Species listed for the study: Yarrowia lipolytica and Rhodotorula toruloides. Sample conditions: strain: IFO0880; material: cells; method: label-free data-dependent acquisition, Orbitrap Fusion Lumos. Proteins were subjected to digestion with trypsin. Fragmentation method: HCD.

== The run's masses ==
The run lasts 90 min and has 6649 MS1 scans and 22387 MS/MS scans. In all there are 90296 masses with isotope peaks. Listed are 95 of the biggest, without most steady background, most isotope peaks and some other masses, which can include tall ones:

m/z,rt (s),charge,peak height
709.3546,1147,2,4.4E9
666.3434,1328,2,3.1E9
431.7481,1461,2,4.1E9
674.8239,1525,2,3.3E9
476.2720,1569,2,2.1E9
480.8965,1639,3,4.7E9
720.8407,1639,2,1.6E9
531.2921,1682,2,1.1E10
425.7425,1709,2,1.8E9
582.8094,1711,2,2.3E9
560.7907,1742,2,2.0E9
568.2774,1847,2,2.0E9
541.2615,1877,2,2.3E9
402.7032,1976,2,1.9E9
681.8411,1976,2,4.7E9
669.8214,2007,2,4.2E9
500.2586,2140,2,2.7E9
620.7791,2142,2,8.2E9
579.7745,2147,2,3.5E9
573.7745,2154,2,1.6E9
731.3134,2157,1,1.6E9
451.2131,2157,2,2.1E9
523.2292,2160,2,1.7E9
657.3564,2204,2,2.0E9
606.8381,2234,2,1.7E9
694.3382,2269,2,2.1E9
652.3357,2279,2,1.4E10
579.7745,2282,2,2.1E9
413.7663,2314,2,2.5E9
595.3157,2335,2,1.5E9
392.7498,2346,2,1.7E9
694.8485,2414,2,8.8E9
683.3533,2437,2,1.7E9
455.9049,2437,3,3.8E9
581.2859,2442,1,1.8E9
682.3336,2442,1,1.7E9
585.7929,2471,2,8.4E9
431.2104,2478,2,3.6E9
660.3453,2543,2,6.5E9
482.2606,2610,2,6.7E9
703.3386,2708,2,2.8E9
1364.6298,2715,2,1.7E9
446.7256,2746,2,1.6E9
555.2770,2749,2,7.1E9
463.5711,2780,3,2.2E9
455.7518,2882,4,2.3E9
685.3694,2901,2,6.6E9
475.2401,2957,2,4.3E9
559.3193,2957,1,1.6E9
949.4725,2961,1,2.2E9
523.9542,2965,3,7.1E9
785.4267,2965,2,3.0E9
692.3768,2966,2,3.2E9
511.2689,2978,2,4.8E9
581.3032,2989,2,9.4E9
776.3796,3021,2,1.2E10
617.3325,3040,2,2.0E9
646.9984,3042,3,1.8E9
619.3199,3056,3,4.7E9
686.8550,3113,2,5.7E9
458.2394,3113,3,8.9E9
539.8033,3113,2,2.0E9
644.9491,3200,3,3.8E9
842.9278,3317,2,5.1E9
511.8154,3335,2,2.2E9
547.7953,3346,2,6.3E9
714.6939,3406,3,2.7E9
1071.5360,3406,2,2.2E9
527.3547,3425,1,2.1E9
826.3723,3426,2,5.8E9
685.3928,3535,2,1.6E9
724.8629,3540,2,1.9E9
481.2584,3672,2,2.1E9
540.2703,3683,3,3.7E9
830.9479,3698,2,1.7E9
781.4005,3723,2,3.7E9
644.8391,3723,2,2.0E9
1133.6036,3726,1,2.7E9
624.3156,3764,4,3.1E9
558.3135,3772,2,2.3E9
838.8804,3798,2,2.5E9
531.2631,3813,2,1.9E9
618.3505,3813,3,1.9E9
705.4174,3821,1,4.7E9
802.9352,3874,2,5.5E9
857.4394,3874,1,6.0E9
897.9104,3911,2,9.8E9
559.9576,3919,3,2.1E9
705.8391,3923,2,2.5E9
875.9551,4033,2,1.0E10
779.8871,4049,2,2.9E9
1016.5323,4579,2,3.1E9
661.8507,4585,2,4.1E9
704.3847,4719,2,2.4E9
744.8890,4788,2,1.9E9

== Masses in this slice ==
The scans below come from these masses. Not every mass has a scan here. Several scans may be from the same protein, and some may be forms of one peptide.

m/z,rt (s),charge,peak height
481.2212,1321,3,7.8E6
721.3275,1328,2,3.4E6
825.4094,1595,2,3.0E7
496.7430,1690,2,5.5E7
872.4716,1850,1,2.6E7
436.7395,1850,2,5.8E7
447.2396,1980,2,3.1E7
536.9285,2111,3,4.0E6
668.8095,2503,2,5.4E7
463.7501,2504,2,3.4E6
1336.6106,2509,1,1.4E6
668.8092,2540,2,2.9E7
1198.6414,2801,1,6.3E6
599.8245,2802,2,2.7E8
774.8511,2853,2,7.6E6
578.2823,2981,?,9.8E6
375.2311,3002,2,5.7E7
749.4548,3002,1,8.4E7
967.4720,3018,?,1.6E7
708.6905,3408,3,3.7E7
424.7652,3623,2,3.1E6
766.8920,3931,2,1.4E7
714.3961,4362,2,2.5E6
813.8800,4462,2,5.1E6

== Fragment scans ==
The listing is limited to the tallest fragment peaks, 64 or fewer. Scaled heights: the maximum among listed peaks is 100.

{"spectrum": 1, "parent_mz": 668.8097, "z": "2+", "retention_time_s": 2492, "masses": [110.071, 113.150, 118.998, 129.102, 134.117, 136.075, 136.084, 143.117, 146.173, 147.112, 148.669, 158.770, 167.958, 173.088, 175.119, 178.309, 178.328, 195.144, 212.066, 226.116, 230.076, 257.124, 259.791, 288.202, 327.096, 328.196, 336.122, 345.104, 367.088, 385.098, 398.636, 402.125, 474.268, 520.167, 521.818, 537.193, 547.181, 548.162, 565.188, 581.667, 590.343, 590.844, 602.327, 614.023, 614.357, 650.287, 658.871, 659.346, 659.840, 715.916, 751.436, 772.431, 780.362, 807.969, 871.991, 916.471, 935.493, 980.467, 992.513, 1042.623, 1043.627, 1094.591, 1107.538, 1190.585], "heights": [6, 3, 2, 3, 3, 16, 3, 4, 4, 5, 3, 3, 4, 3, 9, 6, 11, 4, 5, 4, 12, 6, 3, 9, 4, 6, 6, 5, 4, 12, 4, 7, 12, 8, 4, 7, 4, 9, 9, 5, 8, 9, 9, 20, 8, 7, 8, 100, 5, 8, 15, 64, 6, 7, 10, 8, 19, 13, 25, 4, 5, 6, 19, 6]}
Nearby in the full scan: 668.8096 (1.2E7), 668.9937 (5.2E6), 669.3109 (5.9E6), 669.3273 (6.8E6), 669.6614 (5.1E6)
Fragment matches: y1 +R = 175.12, y2 +L = 288.20, y4 +GE = 474.27, y5 +Q = 602.33, y6 +G = 659.35, y7 +I = 772.43, y8 +Y = 935.49, y9 +G = 992.51, y10 +N(+0.98) = 1107.54, b2 +DN = 230.08, b3 +N(+0.98) = 345.10, b4 +G = 402.13, b5 +Y = 565.19, b2-H2O = 212.07, b3-H2O = 327.10, b4-NH3 = 385.10, b5-H2O = 547.18, b5-NH3 = 548.16, a5 = 537.19, imm(Y) = 136.08
Best candidate: DNN(+0.98)GYIGQGELR
Reliability: 99%
Protein: Myosin regulatory light chain cdc4 (Rt10032_c06g2995, A0A511KF24)

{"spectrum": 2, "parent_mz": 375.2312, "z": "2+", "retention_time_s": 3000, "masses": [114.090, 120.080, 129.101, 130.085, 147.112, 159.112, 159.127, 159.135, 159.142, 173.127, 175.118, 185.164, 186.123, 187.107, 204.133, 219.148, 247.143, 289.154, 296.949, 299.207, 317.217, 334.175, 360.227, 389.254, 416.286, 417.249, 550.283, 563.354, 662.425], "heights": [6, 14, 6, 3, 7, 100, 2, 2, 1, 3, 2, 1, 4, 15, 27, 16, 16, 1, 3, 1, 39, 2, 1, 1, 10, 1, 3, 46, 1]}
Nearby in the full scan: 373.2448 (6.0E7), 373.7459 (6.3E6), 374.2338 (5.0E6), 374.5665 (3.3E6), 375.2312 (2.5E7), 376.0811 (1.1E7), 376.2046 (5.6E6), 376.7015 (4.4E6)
Fragment matches: y1 +K = 147.11, y2 +G = 204.13, y3 +L = 317.22, y4 +V = 416.29, y5 +F = 563.35, y6 +V = 662.43, b2 +SV = 187.11, b3 +F = 334.18, y1-H2O = 129.10, y1-NH3 = 130.09, y2-H2O = 186.12, y3-H2O = 299.21, a2 = 159.11, int VF-CO = 219.15, int VF = 247.14, int FVL = 360.23, int FVLG = 417.25, imm(F) = 120.08
Best candidate: SVFVLGK
Reliability: 99%
Protein: Pre-mRNA-splicing factor SYF1 (FGENESH: predicted gene_4.98, A0A0K3CGZ9)

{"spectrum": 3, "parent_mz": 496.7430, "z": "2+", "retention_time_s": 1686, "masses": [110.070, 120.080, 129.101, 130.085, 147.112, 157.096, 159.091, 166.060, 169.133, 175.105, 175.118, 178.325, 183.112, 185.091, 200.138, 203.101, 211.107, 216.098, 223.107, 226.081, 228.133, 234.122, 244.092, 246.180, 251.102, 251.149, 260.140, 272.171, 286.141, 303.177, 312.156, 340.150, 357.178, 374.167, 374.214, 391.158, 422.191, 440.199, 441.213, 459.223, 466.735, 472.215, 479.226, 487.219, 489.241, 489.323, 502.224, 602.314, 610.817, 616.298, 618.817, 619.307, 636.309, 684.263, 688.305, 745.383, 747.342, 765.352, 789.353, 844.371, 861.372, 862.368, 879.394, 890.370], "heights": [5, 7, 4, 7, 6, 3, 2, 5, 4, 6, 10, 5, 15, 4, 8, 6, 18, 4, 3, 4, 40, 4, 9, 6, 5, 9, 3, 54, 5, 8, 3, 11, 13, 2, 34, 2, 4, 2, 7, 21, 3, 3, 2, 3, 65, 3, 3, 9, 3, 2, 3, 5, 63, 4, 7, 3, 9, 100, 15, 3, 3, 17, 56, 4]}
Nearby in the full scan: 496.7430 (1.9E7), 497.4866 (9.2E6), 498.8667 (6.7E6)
Fragment matches: y1 +R = 175.12, y2 +Q = 303.18, y3 +A = 374.21, y4 +D = 489.24, y5 +F = 636.31, y6 +E = 765.35, y7 +N = 879.39, y7^2+ = 440.20, b2 +LN = 228.13, b3 +E = 357.18, y4-NH3 = 472.22, y6-H2O = 747.34, y7-NH3 = 862.37, b2-NH3 = 211.11, b3-NH3 = 340.15, b4-NH3 = 487.22, a2 = 200.14, int NE-CO = 216.10, int NE-H2O = 226.08, int NE = 244.09, int NEF = 391.16, imm(F) = 120.08
Best candidate: LNEFDAQR
Reliability: 99%
Protein: Splicing factor YJU2 (RHTO0S_08e02322g, A0A061B214)

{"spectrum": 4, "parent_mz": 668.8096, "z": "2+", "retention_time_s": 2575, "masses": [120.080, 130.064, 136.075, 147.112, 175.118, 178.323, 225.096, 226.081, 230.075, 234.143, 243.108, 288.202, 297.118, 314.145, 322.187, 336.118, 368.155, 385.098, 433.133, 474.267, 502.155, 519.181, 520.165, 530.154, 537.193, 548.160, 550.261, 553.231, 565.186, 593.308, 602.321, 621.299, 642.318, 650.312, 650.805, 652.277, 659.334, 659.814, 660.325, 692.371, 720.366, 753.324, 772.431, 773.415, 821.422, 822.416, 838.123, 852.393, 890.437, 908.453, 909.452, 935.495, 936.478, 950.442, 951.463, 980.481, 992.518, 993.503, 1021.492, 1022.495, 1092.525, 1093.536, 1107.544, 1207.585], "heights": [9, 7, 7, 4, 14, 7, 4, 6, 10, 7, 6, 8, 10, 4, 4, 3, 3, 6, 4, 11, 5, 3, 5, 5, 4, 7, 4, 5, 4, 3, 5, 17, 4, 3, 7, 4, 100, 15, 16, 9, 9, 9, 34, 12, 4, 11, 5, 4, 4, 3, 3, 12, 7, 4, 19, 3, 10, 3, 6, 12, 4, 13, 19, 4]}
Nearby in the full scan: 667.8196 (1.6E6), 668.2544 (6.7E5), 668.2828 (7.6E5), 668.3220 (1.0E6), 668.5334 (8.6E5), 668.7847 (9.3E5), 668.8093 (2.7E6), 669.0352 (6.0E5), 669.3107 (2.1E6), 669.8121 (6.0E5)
The same precursor as scan 1. Shared peaks include scan 1's y1, y2, y4, y5, y7, y8, y9 and y10.
Fragment matches: y1 +R = 175.12, y2 +L = 288.20, y4 +GE = 474.27, y5 +Q = 602.32, y7 +IG = 772.43, y8 +Y = 935.50, y9 +G = 992.52, y10 +N(+0.98) = 1107.54, b2 +DN = 230.08, b5 +N(+0.98)GY = 565.19, y6-NH3 = 642.32, b4-NH3 = 385.10, b5-NH3 = 548.16, a5 = 537.19, parent-H2O^2+ = 659.81, int GQG = 243.11, int N(+0.98)GY = 336.12, imm(Y) = 136.08
Best candidate: DNN(+0.98)GYIGQGELR
Reliability: 98%
Protein: Myosin regulatory light chain cdc4 (Rt10032_c06g2995, A0A511KF24)

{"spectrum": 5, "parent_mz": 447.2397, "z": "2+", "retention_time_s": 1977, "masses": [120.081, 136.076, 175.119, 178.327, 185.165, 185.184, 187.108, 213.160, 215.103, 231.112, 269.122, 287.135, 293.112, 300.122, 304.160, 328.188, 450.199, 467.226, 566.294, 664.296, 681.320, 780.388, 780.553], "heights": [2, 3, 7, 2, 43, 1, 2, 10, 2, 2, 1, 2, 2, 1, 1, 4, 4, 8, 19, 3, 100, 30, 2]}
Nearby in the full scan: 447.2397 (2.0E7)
Fragment matches: y1 +R = 175.12, y2 +E = 304.16, y3 +Y = 467.23, y4 +V = 566.29, y5 +D = 681.32, y6 +V = 780.39, b2 +IV = 213.16, b3 +D = 328.19, y2-NH3 = 287.14, y3-NH3 = 450.20, y5-NH3 = 664.30, a2 = 185.17, int VD-CO = 187.11, int VD = 215.10, int YE = 293.11, imm(Y) = 136.08
Best candidate: IVDVYER
Reliability: 99%
Protein: Pre-mRNA-splicing factor SYF1 (FGENESH: predicted gene_4.98, A0A0K3CGZ9)

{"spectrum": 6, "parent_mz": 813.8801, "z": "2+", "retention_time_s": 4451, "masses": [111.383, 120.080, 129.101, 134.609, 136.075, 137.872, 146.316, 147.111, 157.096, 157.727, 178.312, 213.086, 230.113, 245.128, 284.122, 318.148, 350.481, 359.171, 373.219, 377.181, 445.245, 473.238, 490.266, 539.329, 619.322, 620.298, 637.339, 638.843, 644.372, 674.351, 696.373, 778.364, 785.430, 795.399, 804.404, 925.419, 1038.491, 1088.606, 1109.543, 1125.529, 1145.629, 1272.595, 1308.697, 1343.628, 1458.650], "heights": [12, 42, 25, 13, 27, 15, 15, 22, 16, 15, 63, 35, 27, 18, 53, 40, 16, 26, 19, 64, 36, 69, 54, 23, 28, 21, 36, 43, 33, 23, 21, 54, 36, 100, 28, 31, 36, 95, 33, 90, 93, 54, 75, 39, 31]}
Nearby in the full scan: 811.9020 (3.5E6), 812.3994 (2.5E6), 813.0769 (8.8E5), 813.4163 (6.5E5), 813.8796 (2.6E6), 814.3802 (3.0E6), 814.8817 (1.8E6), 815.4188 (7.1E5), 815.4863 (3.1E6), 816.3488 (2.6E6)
Fragment matches: y1 +K = 147.11, y7 = 925.42, y8 +L = 1038.49, y9 +S = 1125.53, y10 +F = 1272.60, y11 +A = 1343.63, y12 +D = 1458.65, y13^2+ +P = 778.36, b3 +APD = 284.12, y1-H2O = 129.10, imm(F) = 120.08, imm(Y) = 136.08
Best candidate: APDAFSLLDEEEYK
Reliability: 99%
Protein: BY PROTMAP: gi|472586048|gb|EMS23590.1| alpha/beta fold family hydrolase [Rhodosporidium toruloides NP11] gi|647395549|emb|CDR37046.1| RHTO0S02e10154g1_1 [Rhodosporidium toruloides] (FGENESH: predicted gene_1.132, A0A0K3CAW7)

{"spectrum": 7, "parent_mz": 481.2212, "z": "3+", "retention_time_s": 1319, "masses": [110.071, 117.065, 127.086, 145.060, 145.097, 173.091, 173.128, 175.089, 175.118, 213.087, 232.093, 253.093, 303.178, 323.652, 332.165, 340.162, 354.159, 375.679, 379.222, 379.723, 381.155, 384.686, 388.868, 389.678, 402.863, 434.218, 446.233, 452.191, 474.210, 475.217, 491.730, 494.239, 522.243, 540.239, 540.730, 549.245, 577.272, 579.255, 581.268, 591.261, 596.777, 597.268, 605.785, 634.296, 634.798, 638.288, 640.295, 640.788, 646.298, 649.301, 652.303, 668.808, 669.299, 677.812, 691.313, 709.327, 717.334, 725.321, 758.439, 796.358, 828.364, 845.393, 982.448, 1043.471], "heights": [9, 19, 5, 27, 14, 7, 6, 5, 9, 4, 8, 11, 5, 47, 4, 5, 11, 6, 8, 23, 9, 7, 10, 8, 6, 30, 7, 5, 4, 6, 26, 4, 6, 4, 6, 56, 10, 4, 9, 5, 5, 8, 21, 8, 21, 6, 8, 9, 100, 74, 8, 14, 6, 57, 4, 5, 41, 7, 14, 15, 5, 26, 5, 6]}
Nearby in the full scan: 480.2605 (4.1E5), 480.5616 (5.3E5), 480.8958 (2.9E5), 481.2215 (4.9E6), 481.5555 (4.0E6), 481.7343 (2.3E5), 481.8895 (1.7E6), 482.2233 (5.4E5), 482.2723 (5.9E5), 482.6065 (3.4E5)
Fragment matches: y1 +R = 175.12, y2 +Q = 303.18, y3 +M = 434.22, y4 +D = 549.25, y5 +P = 646.30, y5^2+ = 323.65, y6 +A = 717.33, y7 +Q = 845.39, y8 +H = 982.45, y8^2+ = 491.73, y10^2+ +ID = 605.79, y11^2+ +S = 649.30, y12^2+ +G = 677.81, b2 +SG = 145.06, b3 +S = 232.09, b6 +IDH = 597.27, b7 +Q = 725.32, b8 +A = 796.36, y7-NH3 = 828.36, y9-H2O^2+ = 540.24, y9-NH3^2+ = 540.73, y10-H2O^2+ = 596.78, y11-H2O^2+ = 640.30, y11-NH3^2+ = 640.79, y12-H2O^2+ = 668.81, y12-NH3^2+ = 669.30, b6-H2O = 579.26, b7-H2O^2+ = 354.16, b8-H2O^2+ = 389.68, a2 = 117.07, parent-H2O^3+ = 475.22, int PD = 213.09, int DH = 253.09, int DHQA = 452.19, int IDHQ = 494.24, imm(H) = 110.07
Best candidate: SGSIDHQAPDMQR
Reliability: 99%
Protein: Uncharacterized protein (FGENESH: predicted gene_7.223, A0A0K3CH97)

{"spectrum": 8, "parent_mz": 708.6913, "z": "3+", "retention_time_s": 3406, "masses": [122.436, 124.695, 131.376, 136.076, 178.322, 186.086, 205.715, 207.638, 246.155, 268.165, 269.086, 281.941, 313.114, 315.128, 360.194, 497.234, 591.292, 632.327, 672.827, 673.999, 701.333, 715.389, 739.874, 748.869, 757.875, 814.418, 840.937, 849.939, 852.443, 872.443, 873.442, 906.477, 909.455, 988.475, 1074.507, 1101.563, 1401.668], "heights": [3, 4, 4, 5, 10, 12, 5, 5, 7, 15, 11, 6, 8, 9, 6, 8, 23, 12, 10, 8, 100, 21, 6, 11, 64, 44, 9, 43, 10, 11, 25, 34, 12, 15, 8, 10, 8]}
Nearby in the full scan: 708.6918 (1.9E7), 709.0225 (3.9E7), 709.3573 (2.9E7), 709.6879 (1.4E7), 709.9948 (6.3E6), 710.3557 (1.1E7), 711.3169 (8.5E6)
Fragment matches: none
Best candidate: not identified

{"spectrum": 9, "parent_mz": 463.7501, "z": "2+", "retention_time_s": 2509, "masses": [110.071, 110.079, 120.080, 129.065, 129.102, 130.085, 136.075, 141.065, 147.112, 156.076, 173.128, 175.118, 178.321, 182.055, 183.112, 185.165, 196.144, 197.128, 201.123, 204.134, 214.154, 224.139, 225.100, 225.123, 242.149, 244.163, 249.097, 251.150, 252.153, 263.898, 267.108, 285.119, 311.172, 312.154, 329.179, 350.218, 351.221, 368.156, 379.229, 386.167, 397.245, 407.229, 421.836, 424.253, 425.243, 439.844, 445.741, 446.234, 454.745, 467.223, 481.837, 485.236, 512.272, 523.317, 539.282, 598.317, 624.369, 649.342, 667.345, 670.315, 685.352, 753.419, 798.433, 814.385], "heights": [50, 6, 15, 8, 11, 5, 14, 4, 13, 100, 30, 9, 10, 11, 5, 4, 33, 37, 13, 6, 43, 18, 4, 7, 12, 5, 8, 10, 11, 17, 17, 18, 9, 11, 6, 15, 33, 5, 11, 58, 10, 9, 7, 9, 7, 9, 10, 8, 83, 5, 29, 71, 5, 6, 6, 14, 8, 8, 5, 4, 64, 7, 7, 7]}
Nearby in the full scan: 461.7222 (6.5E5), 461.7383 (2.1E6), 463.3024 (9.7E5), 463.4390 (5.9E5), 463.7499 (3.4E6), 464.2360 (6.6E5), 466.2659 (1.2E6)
Fragment matches: y1 +H = 156.08, y2 +E = 285.12, y3 +T = 386.17, y4 +V = 485.24, y5 +L = 598.32, y6 +S = 685.35, y7 +L = 798.43, b2 +QL = 242.15, b3 +S = 329.18, y2-H2O = 267.11, y3-H2O = 368.16, y4-H2O = 467.22, y6-H2O = 667.35, b2-H2O = 224.14, b2-NH3 = 225.12, b3-H2O = 311.17, b3-NH3 = 312.15, b4-H2O = 424.25, b4-NH3 = 425.24, b5-H2O = 523.32, b6-H2O = 624.37, a2 = 214.15, parent-H2O^2+ = 454.75, int LS-CO = 173.13, int LS-H2O = 183.11, int LS = 201.12, imm(H) = 110.07
Best candidate: QLSLVTEH
Reliability: 99%
Protein: Quinonprotein alcohol dehydrogenase-like superfamily (AAT19DRAFT_10521, A0A2S9ZZ18)

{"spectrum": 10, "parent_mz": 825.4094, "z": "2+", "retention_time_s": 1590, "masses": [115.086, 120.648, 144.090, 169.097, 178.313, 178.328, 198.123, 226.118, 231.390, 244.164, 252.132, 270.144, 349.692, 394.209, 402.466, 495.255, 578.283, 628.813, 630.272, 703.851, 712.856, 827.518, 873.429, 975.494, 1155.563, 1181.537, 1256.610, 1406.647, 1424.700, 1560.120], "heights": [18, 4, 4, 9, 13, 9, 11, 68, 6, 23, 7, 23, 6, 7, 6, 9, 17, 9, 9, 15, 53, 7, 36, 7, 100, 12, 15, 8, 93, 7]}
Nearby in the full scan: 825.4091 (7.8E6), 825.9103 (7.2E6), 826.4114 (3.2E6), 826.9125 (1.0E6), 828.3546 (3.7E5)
Fragment matches: y2 +PK = 244.16, y9 = 873.43, y12 +PAN = 1155.56, y12^2+ = 578.28, y13 +T = 1256.61, y13^2+ = 628.81, y15 +PA = 1424.70, y15^2+ = 712.86, b2 +PQ = 226.12, b4 +PA = 394.21, b5 +T = 495.26, b15 = 1406.65, y15-H2O^2+ = 703.85, a2 = 198.12, int PA = 169.10, int PAT-H2O = 252.13, int PAT = 270.14
Best candidate: PQPATPANPSASSAEPK
Reliability: 90%
Protein: SGT1 protein-domain containing protein (FGENESH: predicted gene_5.151, A0A0K3CDW5)

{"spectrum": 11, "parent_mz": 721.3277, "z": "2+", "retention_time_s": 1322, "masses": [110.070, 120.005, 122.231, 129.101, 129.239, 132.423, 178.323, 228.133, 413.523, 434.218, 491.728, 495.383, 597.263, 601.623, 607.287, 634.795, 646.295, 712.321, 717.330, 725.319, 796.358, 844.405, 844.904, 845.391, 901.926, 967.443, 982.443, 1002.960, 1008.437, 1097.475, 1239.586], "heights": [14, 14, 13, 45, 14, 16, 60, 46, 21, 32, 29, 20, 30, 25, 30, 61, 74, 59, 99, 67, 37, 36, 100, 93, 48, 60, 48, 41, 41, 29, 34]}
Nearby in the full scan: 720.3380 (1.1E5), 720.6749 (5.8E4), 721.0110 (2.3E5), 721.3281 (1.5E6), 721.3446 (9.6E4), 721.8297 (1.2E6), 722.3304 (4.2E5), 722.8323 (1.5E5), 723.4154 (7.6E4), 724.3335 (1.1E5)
The same neutral mass as scan 7, at another charge and at about the same time. Shared peaks include scan 7's b7, b8, y3, y5, y6, y7, y8 and y8^2+.
Fragment matches: y3 +MQR = 434.22, y5 +PD = 646.30, y6 +A = 717.33, y7 +Q = 845.39, y8 +H = 982.44, y8^2+ = 491.73, y9 +D = 1097.48, b6 = 597.26, b7 +Q = 725.32, b8 +A = 796.36, b10 +PD = 1008.44, parent-H2O^2+ = 712.32, imm(H) = 110.07
Best candidate: SGSIDHQAPDMQR
Reliability: 99%
Protein: Uncharacterized protein (FGENESH: predicted gene_7.223, A0A0K3CH97)

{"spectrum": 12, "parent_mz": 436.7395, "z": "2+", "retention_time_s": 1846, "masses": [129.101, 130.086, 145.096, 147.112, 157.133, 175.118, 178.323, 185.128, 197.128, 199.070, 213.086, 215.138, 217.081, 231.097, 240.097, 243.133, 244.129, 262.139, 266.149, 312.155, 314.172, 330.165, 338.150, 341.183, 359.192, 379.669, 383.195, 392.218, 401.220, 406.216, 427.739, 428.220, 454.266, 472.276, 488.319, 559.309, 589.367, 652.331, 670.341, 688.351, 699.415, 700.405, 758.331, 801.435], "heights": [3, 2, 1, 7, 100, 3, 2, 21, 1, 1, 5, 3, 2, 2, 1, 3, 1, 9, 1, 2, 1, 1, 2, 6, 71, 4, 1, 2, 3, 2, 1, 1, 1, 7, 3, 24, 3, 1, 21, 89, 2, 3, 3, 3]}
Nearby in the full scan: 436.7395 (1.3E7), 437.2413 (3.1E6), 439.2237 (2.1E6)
Fragment matches: y1 +K = 147.11, y2 +D = 262.14, y3 +P = 359.19, y4 +L = 472.28, y5 +S = 559.31, y6 +E = 688.35, y7 +I = 801.44, y7^2+ = 401.22, b2 +AI = 185.13, b3 +E = 314.17, y1-H2O = 129.10, y1-NH3 = 130.09, y2-H2O = 244.13, y3-H2O = 341.18, y4-H2O = 454.27, y6-H2O = 670.34, y7-H2O^2+ = 392.22, b4-H2O = 383.20, a2 = 157.13, parent-H2O^2+ = 427.74, int ES-H2O = 199.07, int PD = 213.09, int IE-CO = 215.14, int ES = 217.08, int IE = 243.13, int IES-H2O = 312.16, int IES = 330.17
Best candidate: AIESLPDK
Reliability: 99%
Protein: Pre-mRNA-splicing factor SYF1 (FGENESH: predicted gene_4.98, A0A0K3CGZ9)

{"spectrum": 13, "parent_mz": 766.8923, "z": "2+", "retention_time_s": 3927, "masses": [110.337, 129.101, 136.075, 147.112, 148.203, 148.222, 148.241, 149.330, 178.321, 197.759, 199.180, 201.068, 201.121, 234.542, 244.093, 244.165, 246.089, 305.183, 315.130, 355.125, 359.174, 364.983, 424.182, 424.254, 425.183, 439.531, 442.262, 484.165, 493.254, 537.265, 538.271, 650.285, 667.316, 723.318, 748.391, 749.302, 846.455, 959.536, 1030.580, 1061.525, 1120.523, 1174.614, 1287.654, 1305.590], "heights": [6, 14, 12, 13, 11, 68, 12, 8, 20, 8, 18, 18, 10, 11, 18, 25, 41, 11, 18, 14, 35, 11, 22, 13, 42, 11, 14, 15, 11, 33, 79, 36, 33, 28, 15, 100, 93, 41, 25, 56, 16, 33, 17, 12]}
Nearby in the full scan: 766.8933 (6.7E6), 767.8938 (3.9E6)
Fragment matches: y1 +K = 147.11, y2 +P = 244.17, y4 +PT = 442.26, y9 = 1061.53, y10 +L = 1174.61, b2 +MN = 246.09, b3 +L = 359.17, y1-H2O = 129.10, y4-H2O = 424.25, imm(Y) = 136.08
Best candidate: MNLLNQYDVPTPK
Reliability: 99%
Protein: Succinate--CoA ligase [ADP-forming] subunit beta, mitochondrial (FGENESH: predicted gene_8.240, A0A0K3CFM7)

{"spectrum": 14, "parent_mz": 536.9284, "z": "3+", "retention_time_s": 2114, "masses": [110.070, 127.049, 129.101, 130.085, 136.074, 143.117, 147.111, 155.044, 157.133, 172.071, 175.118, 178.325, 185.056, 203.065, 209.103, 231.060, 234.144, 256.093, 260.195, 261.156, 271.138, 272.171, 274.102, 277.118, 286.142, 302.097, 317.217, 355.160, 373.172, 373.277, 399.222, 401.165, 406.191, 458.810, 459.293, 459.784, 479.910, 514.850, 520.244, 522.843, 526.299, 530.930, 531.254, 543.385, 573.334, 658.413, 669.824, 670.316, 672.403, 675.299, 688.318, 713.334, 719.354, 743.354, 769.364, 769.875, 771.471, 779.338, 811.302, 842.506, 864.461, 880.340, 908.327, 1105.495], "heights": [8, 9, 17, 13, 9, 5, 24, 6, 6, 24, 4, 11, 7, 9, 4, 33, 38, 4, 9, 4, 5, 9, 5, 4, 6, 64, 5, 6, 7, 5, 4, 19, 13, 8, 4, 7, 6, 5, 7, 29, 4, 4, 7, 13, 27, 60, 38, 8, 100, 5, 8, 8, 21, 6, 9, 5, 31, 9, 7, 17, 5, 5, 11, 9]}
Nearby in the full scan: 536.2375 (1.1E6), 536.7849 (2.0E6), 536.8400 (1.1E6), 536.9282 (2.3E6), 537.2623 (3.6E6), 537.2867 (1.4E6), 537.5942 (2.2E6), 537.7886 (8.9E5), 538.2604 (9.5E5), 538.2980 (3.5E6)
Fragment matches: none
Best candidate: unidentified

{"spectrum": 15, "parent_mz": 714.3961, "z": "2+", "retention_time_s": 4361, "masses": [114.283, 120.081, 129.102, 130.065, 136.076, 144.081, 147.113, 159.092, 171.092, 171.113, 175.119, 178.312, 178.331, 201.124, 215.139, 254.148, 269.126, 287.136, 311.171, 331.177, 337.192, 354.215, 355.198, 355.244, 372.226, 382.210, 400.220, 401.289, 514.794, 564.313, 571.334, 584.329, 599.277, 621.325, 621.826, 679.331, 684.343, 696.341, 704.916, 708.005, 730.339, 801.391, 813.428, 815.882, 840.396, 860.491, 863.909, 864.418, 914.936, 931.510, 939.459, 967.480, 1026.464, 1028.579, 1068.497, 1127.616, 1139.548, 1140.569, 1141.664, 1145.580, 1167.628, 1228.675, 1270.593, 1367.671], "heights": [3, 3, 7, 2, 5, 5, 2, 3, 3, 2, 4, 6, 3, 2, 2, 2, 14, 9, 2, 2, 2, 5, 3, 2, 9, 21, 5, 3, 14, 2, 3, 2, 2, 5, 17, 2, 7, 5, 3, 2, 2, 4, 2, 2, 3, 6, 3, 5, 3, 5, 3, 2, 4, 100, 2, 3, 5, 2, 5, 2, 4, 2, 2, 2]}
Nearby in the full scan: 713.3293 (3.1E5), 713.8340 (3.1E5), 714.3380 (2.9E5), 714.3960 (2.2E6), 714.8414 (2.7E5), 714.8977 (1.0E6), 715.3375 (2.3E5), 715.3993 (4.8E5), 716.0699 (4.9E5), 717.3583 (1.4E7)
Fragment matches: y1 +R = 175.12, y3 +IL = 401.29, y8 = 860.49, y10 +PA = 1028.58, y10^2+ = 514.79, y11 +I = 1141.66, y11^2+ = 571.33, b4 = 287.14, b5 +I = 400.22, b4-H2O = 269.13, b5-H2O = 382.21, a5 = 372.23, int LG = 171.11, int SL = 201.12, int TI = 215.14
Best candidate: GAGTIPASSLGDILR
Reliability: 99%
Protein: Myosin regulatory light chain cdc4 (Rt10032_c06g2995, A0A511KF24)

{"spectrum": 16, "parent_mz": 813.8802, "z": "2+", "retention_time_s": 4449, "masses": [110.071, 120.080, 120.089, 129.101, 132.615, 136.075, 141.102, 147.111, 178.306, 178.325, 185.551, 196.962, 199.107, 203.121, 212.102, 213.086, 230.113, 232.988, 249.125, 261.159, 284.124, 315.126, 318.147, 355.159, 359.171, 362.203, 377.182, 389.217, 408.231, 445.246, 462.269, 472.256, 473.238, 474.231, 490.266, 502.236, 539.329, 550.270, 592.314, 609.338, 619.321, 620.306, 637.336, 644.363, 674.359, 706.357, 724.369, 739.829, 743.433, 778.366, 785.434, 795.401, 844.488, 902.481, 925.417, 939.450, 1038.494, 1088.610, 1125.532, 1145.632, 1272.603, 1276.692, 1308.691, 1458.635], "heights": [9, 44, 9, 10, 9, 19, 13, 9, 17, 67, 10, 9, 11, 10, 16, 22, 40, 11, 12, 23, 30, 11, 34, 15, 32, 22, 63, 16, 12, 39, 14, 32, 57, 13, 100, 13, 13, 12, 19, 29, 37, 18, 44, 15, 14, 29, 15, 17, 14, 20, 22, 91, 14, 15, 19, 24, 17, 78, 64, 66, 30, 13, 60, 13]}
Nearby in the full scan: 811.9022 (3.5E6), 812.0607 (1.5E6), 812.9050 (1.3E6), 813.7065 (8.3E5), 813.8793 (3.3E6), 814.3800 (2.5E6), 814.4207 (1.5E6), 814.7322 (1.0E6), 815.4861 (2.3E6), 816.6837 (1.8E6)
Same precursor as scan 6 and at about the same time. The peaks in common include that scan's b3, y1, y7, y8, y9, y10, y12 and y13^2+.
Fragment matches: y1 +K = 147.11, y7 = 925.42, y8 +L = 1038.49, y9 +S = 1125.53, y10 +F = 1272.60, y12 +DA = 1458.64, y13^2+ +P = 778.37, b3 +APD = 284.12, b4 +A = 355.16, b5 +F = 502.24, y1-H2O = 129.10, a2 = 141.10, a5 = 474.23, imm(F) = 120.08, imm(Y) = 136.08
Best candidate: APDAFSLLDEEEYK
Reliability: 99%
Protein: BY PROTMAP: gi|472586048|gb|EMS23590.1| alpha/beta fold family hydrolase [Rhodosporidium toruloides NP11] gi|647395549|emb|CDR37046.1| RHTO0S02e10154g1_1 [Rhodosporidium toruloides] (FGENESH: predicted gene_1.132, A0A0K3CAW7)

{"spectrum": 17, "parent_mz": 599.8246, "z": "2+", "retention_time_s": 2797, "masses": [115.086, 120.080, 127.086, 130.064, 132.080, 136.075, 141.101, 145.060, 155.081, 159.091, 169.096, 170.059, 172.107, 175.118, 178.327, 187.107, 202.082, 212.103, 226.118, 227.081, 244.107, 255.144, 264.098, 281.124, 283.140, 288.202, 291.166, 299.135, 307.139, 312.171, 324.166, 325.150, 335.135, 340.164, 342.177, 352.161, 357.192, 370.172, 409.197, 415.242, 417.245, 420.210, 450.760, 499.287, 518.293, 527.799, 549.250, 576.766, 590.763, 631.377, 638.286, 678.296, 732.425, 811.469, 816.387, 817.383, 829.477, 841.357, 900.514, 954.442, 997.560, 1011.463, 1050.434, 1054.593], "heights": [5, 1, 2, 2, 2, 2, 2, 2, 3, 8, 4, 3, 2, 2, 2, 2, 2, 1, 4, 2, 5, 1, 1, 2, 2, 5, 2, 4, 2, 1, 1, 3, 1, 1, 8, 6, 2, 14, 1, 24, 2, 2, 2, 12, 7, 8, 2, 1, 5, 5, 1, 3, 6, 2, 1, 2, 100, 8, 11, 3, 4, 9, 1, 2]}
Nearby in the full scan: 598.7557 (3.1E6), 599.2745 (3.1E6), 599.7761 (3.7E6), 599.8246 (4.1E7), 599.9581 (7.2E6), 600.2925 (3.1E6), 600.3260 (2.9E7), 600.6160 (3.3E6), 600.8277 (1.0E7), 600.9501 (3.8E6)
Fragment matches: y1 +R = 175.12, y2 +L = 288.20, y3 +E = 417.25, y4 +T = 518.29, y5 +I = 631.38, y6 +T = 732.43, y7 +P = 829.48, y7^2+ = 415.24, y8 +A = 900.51, y8^2+ = 450.76, y9 +P = 997.56, y9^2+ = 499.29, y10 +G = 1054.59, y10^2+ = 527.80, b2 +SG = 145.06, b3 +G = 202.08, b4 +P = 299.14, b5 +A = 370.17, y7-H2O = 811.47, b4-H2O = 281.12, b5-H2O = 352.16, a5 = 342.18, int GP-CO = 127.09, int PA-CO = 141.10, int GP = 155.08, int PA = 169.10, int GGP = 212.10, int GPA = 226.12, int GGPA = 283.14
Best candidate: SGGPAPTITELR
Reliability: 99%
Protein: Proteophosphoglycan ppg4 (FGENESH: predicted gene_6.334, A0A0K3CK08)

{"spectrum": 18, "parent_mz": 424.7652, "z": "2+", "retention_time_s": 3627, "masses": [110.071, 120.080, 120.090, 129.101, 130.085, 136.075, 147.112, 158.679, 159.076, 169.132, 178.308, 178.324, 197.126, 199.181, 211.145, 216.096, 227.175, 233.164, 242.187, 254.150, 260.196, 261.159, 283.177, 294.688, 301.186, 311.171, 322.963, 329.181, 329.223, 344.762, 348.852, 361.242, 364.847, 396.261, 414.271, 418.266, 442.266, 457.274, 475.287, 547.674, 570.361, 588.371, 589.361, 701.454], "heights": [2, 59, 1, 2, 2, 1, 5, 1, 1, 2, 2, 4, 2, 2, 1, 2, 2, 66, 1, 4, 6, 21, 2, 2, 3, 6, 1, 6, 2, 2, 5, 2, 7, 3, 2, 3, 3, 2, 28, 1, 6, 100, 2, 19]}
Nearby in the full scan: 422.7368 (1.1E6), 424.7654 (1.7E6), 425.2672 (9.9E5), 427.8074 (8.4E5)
Fragment matches: y1 +K = 147.11, y2 +L = 260.20, y3 +T = 361.24, y4 +G = 418.27, y5 +G = 475.29, y6 +L = 588.37, y6^2+ = 294.69, y7 +L = 701.45, b2 +FL = 261.16, y1-H2O = 129.10, y1-NH3 = 130.09, y2-H2O = 242.19, y5-H2O = 457.27, y6-H2O = 570.36, a2 = 233.16, int GT = 159.08, int LL-CO = 199.18, int GGT = 216.10, int LL = 227.18, int LGGT = 329.18, imm(F) = 120.08
Best candidate: FLLGGTLK
Reliability: 99%
Protein: DNA polymerase epsilon catalytic subunit (FGENESH: predicted gene_10.120, A0A0K3CL53)

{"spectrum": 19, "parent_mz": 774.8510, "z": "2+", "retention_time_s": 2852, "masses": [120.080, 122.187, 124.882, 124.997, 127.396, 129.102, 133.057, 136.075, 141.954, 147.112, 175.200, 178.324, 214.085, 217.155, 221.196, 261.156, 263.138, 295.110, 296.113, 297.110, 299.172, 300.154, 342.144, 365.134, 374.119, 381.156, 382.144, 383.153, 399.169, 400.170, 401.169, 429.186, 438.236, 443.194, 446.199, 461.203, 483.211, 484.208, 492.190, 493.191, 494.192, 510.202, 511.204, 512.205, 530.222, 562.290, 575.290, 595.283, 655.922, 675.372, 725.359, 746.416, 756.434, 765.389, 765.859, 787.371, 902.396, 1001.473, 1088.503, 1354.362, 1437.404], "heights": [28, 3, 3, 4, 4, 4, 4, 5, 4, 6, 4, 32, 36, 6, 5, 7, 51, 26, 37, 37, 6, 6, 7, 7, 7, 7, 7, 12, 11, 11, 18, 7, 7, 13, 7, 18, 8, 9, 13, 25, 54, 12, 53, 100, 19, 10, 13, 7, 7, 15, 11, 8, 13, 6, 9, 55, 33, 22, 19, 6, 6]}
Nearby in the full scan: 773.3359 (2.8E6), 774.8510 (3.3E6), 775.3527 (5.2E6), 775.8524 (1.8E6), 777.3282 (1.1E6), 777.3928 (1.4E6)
Fragment matches: y1 +K = 147.11, y3 +YQ = 438.24, y4 +H = 575.29, y6 +PD = 787.37, y7 +D = 902.40, y8 +V = 1001.47, y9 +S = 1088.50, y10^2+ +T = 595.28, b4 = 461.20, y1-H2O = 129.10, b3-H2O = 342.14, b4-H2O = 443.19, b5-H2O = 530.22, parent-H2O^2+ = 765.86, int HYQ = 429.19, imm(F) = 120.08, imm(Y) = 136.08
Best candidate: (-17.03)-QTFTSVDPDHYQK
Reliability: 99%
Protein: Quinonprotein alcohol dehydrogenase-like superfamily (AAT19DRAFT_10521, A0A2S9ZZ18)

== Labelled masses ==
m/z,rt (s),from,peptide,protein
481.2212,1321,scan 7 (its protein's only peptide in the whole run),SGSIDHQAPDMQR,Uncharacterized protein (A0A0K3CH97) (rests on one peptide)
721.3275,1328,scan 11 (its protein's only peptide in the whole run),SGSIDHQAPDMQR,Uncharacterized protein (A0A0K3CH97) (rests on one peptide)
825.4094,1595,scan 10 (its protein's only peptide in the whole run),PQPATPANPSASSAEPK,SGT1 protein-domain containing protein (A0A0K3CDW5) (rests on one peptide)
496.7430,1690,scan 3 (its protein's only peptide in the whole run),LNEFDAQR,Splicing factor YJU2 (A0A061B214) (rests on one peptide)
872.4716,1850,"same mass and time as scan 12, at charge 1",AIESLPDK,Pre-mRNA-splicing factor SYF1 (A0A0K3CGZ9)
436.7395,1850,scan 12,AIESLPDK,Pre-mRNA-splicing factor SYF1 (A0A0K3CGZ9)
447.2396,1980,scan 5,IVDVYER,Pre-mRNA-splicing factor SYF1 (A0A0K3CGZ9)
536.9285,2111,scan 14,not assigned,-
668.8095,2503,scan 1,DNN(+0.98)GYIGQGELR,Myosin regulatory light chain cdc4 (A0A511KF24)
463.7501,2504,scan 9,QLSLVTEH,Quinonprotein alcohol dehydrogenase-like superfamily (A0A2S9ZZ18)
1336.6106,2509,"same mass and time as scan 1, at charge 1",DNN(+0.98)GYIGQGELR,Myosin regulatory light chain cdc4 (A0A511KF24)
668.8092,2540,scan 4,DNN(+0.98)GYIGQGELR,Myosin regulatory light chain cdc4 (A0A511KF24)
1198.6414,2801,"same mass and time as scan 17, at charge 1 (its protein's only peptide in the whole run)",SGGPAPTITELR,Proteophosphoglycan ppg4 (A0A0K3CK08) (rests on one peptide)
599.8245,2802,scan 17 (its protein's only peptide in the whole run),SGGPAPTITELR,Proteophosphoglycan ppg4 (A0A0K3CK08) (rests on one peptide)
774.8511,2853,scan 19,(-17.03)-QTFTSVDPDHYQK,Quinonprotein alcohol dehydrogenase-like superfamily (A0A2S9ZZ18)
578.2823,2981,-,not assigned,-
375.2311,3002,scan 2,SVFVLGK,Pre-mRNA-splicing factor SYF1 (A0A0K3CGZ9)
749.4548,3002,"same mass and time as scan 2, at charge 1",SVFVLGK,Pre-mRNA-splicing factor SYF1 (A0A0K3CGZ9)
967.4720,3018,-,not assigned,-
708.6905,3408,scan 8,not assigned,-
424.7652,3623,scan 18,FLLGGTLK,DNA polymerase epsilon catalytic subunit (A0A0K3CL53)
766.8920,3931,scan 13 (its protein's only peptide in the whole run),MNLLNQYDVPTPK,"Succinate--CoA ligase [ADP-forming] subunit beta, mitochondrial (A0A0K3CFM7) (rests on one peptide)"
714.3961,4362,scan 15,GAGTIPASSLGDILR,Myosin regulatory light chain cdc4 (A0A511KF24)
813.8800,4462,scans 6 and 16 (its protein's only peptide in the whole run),APDAFSLLDEEEYK,BY PROTMAP: gi|472586048|gb|EMS23590.1| alpha/beta fold family hydrolase [Rhodosporidium toruloides NP11] gi|647395549|emb|CDR37046.1| RHTO0S02e10154g1_1 [Rhodosporidium toruloides] (A0A0K3CAW7) (rests on one peptide)

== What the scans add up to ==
- Scans 1, 4 and 15: 2 peptides of Myosin regulatory light chain cdc4 (Rt10032_c06g2995, A0A511KF24). These scans cover residues 31-45 and 102-113 of its 373 residues.
- Scans 2, 5 and 12: 3 peptides of Pre-mRNA-splicing factor SYF1 (FGENESH: predicted gene_4.98, A0A0K3CGZ9). These scans cover residues 95-101, 121-127 and 844-851 of its 1017 residues.
- Scans 9 and 19: 2 peptides of Quinonprotein alcohol dehydrogenase-like superfamily (AAT19DRAFT_10521, A0A2S9ZZ18). These scans cover residues 69-76 and 133-145 of its 413 residues.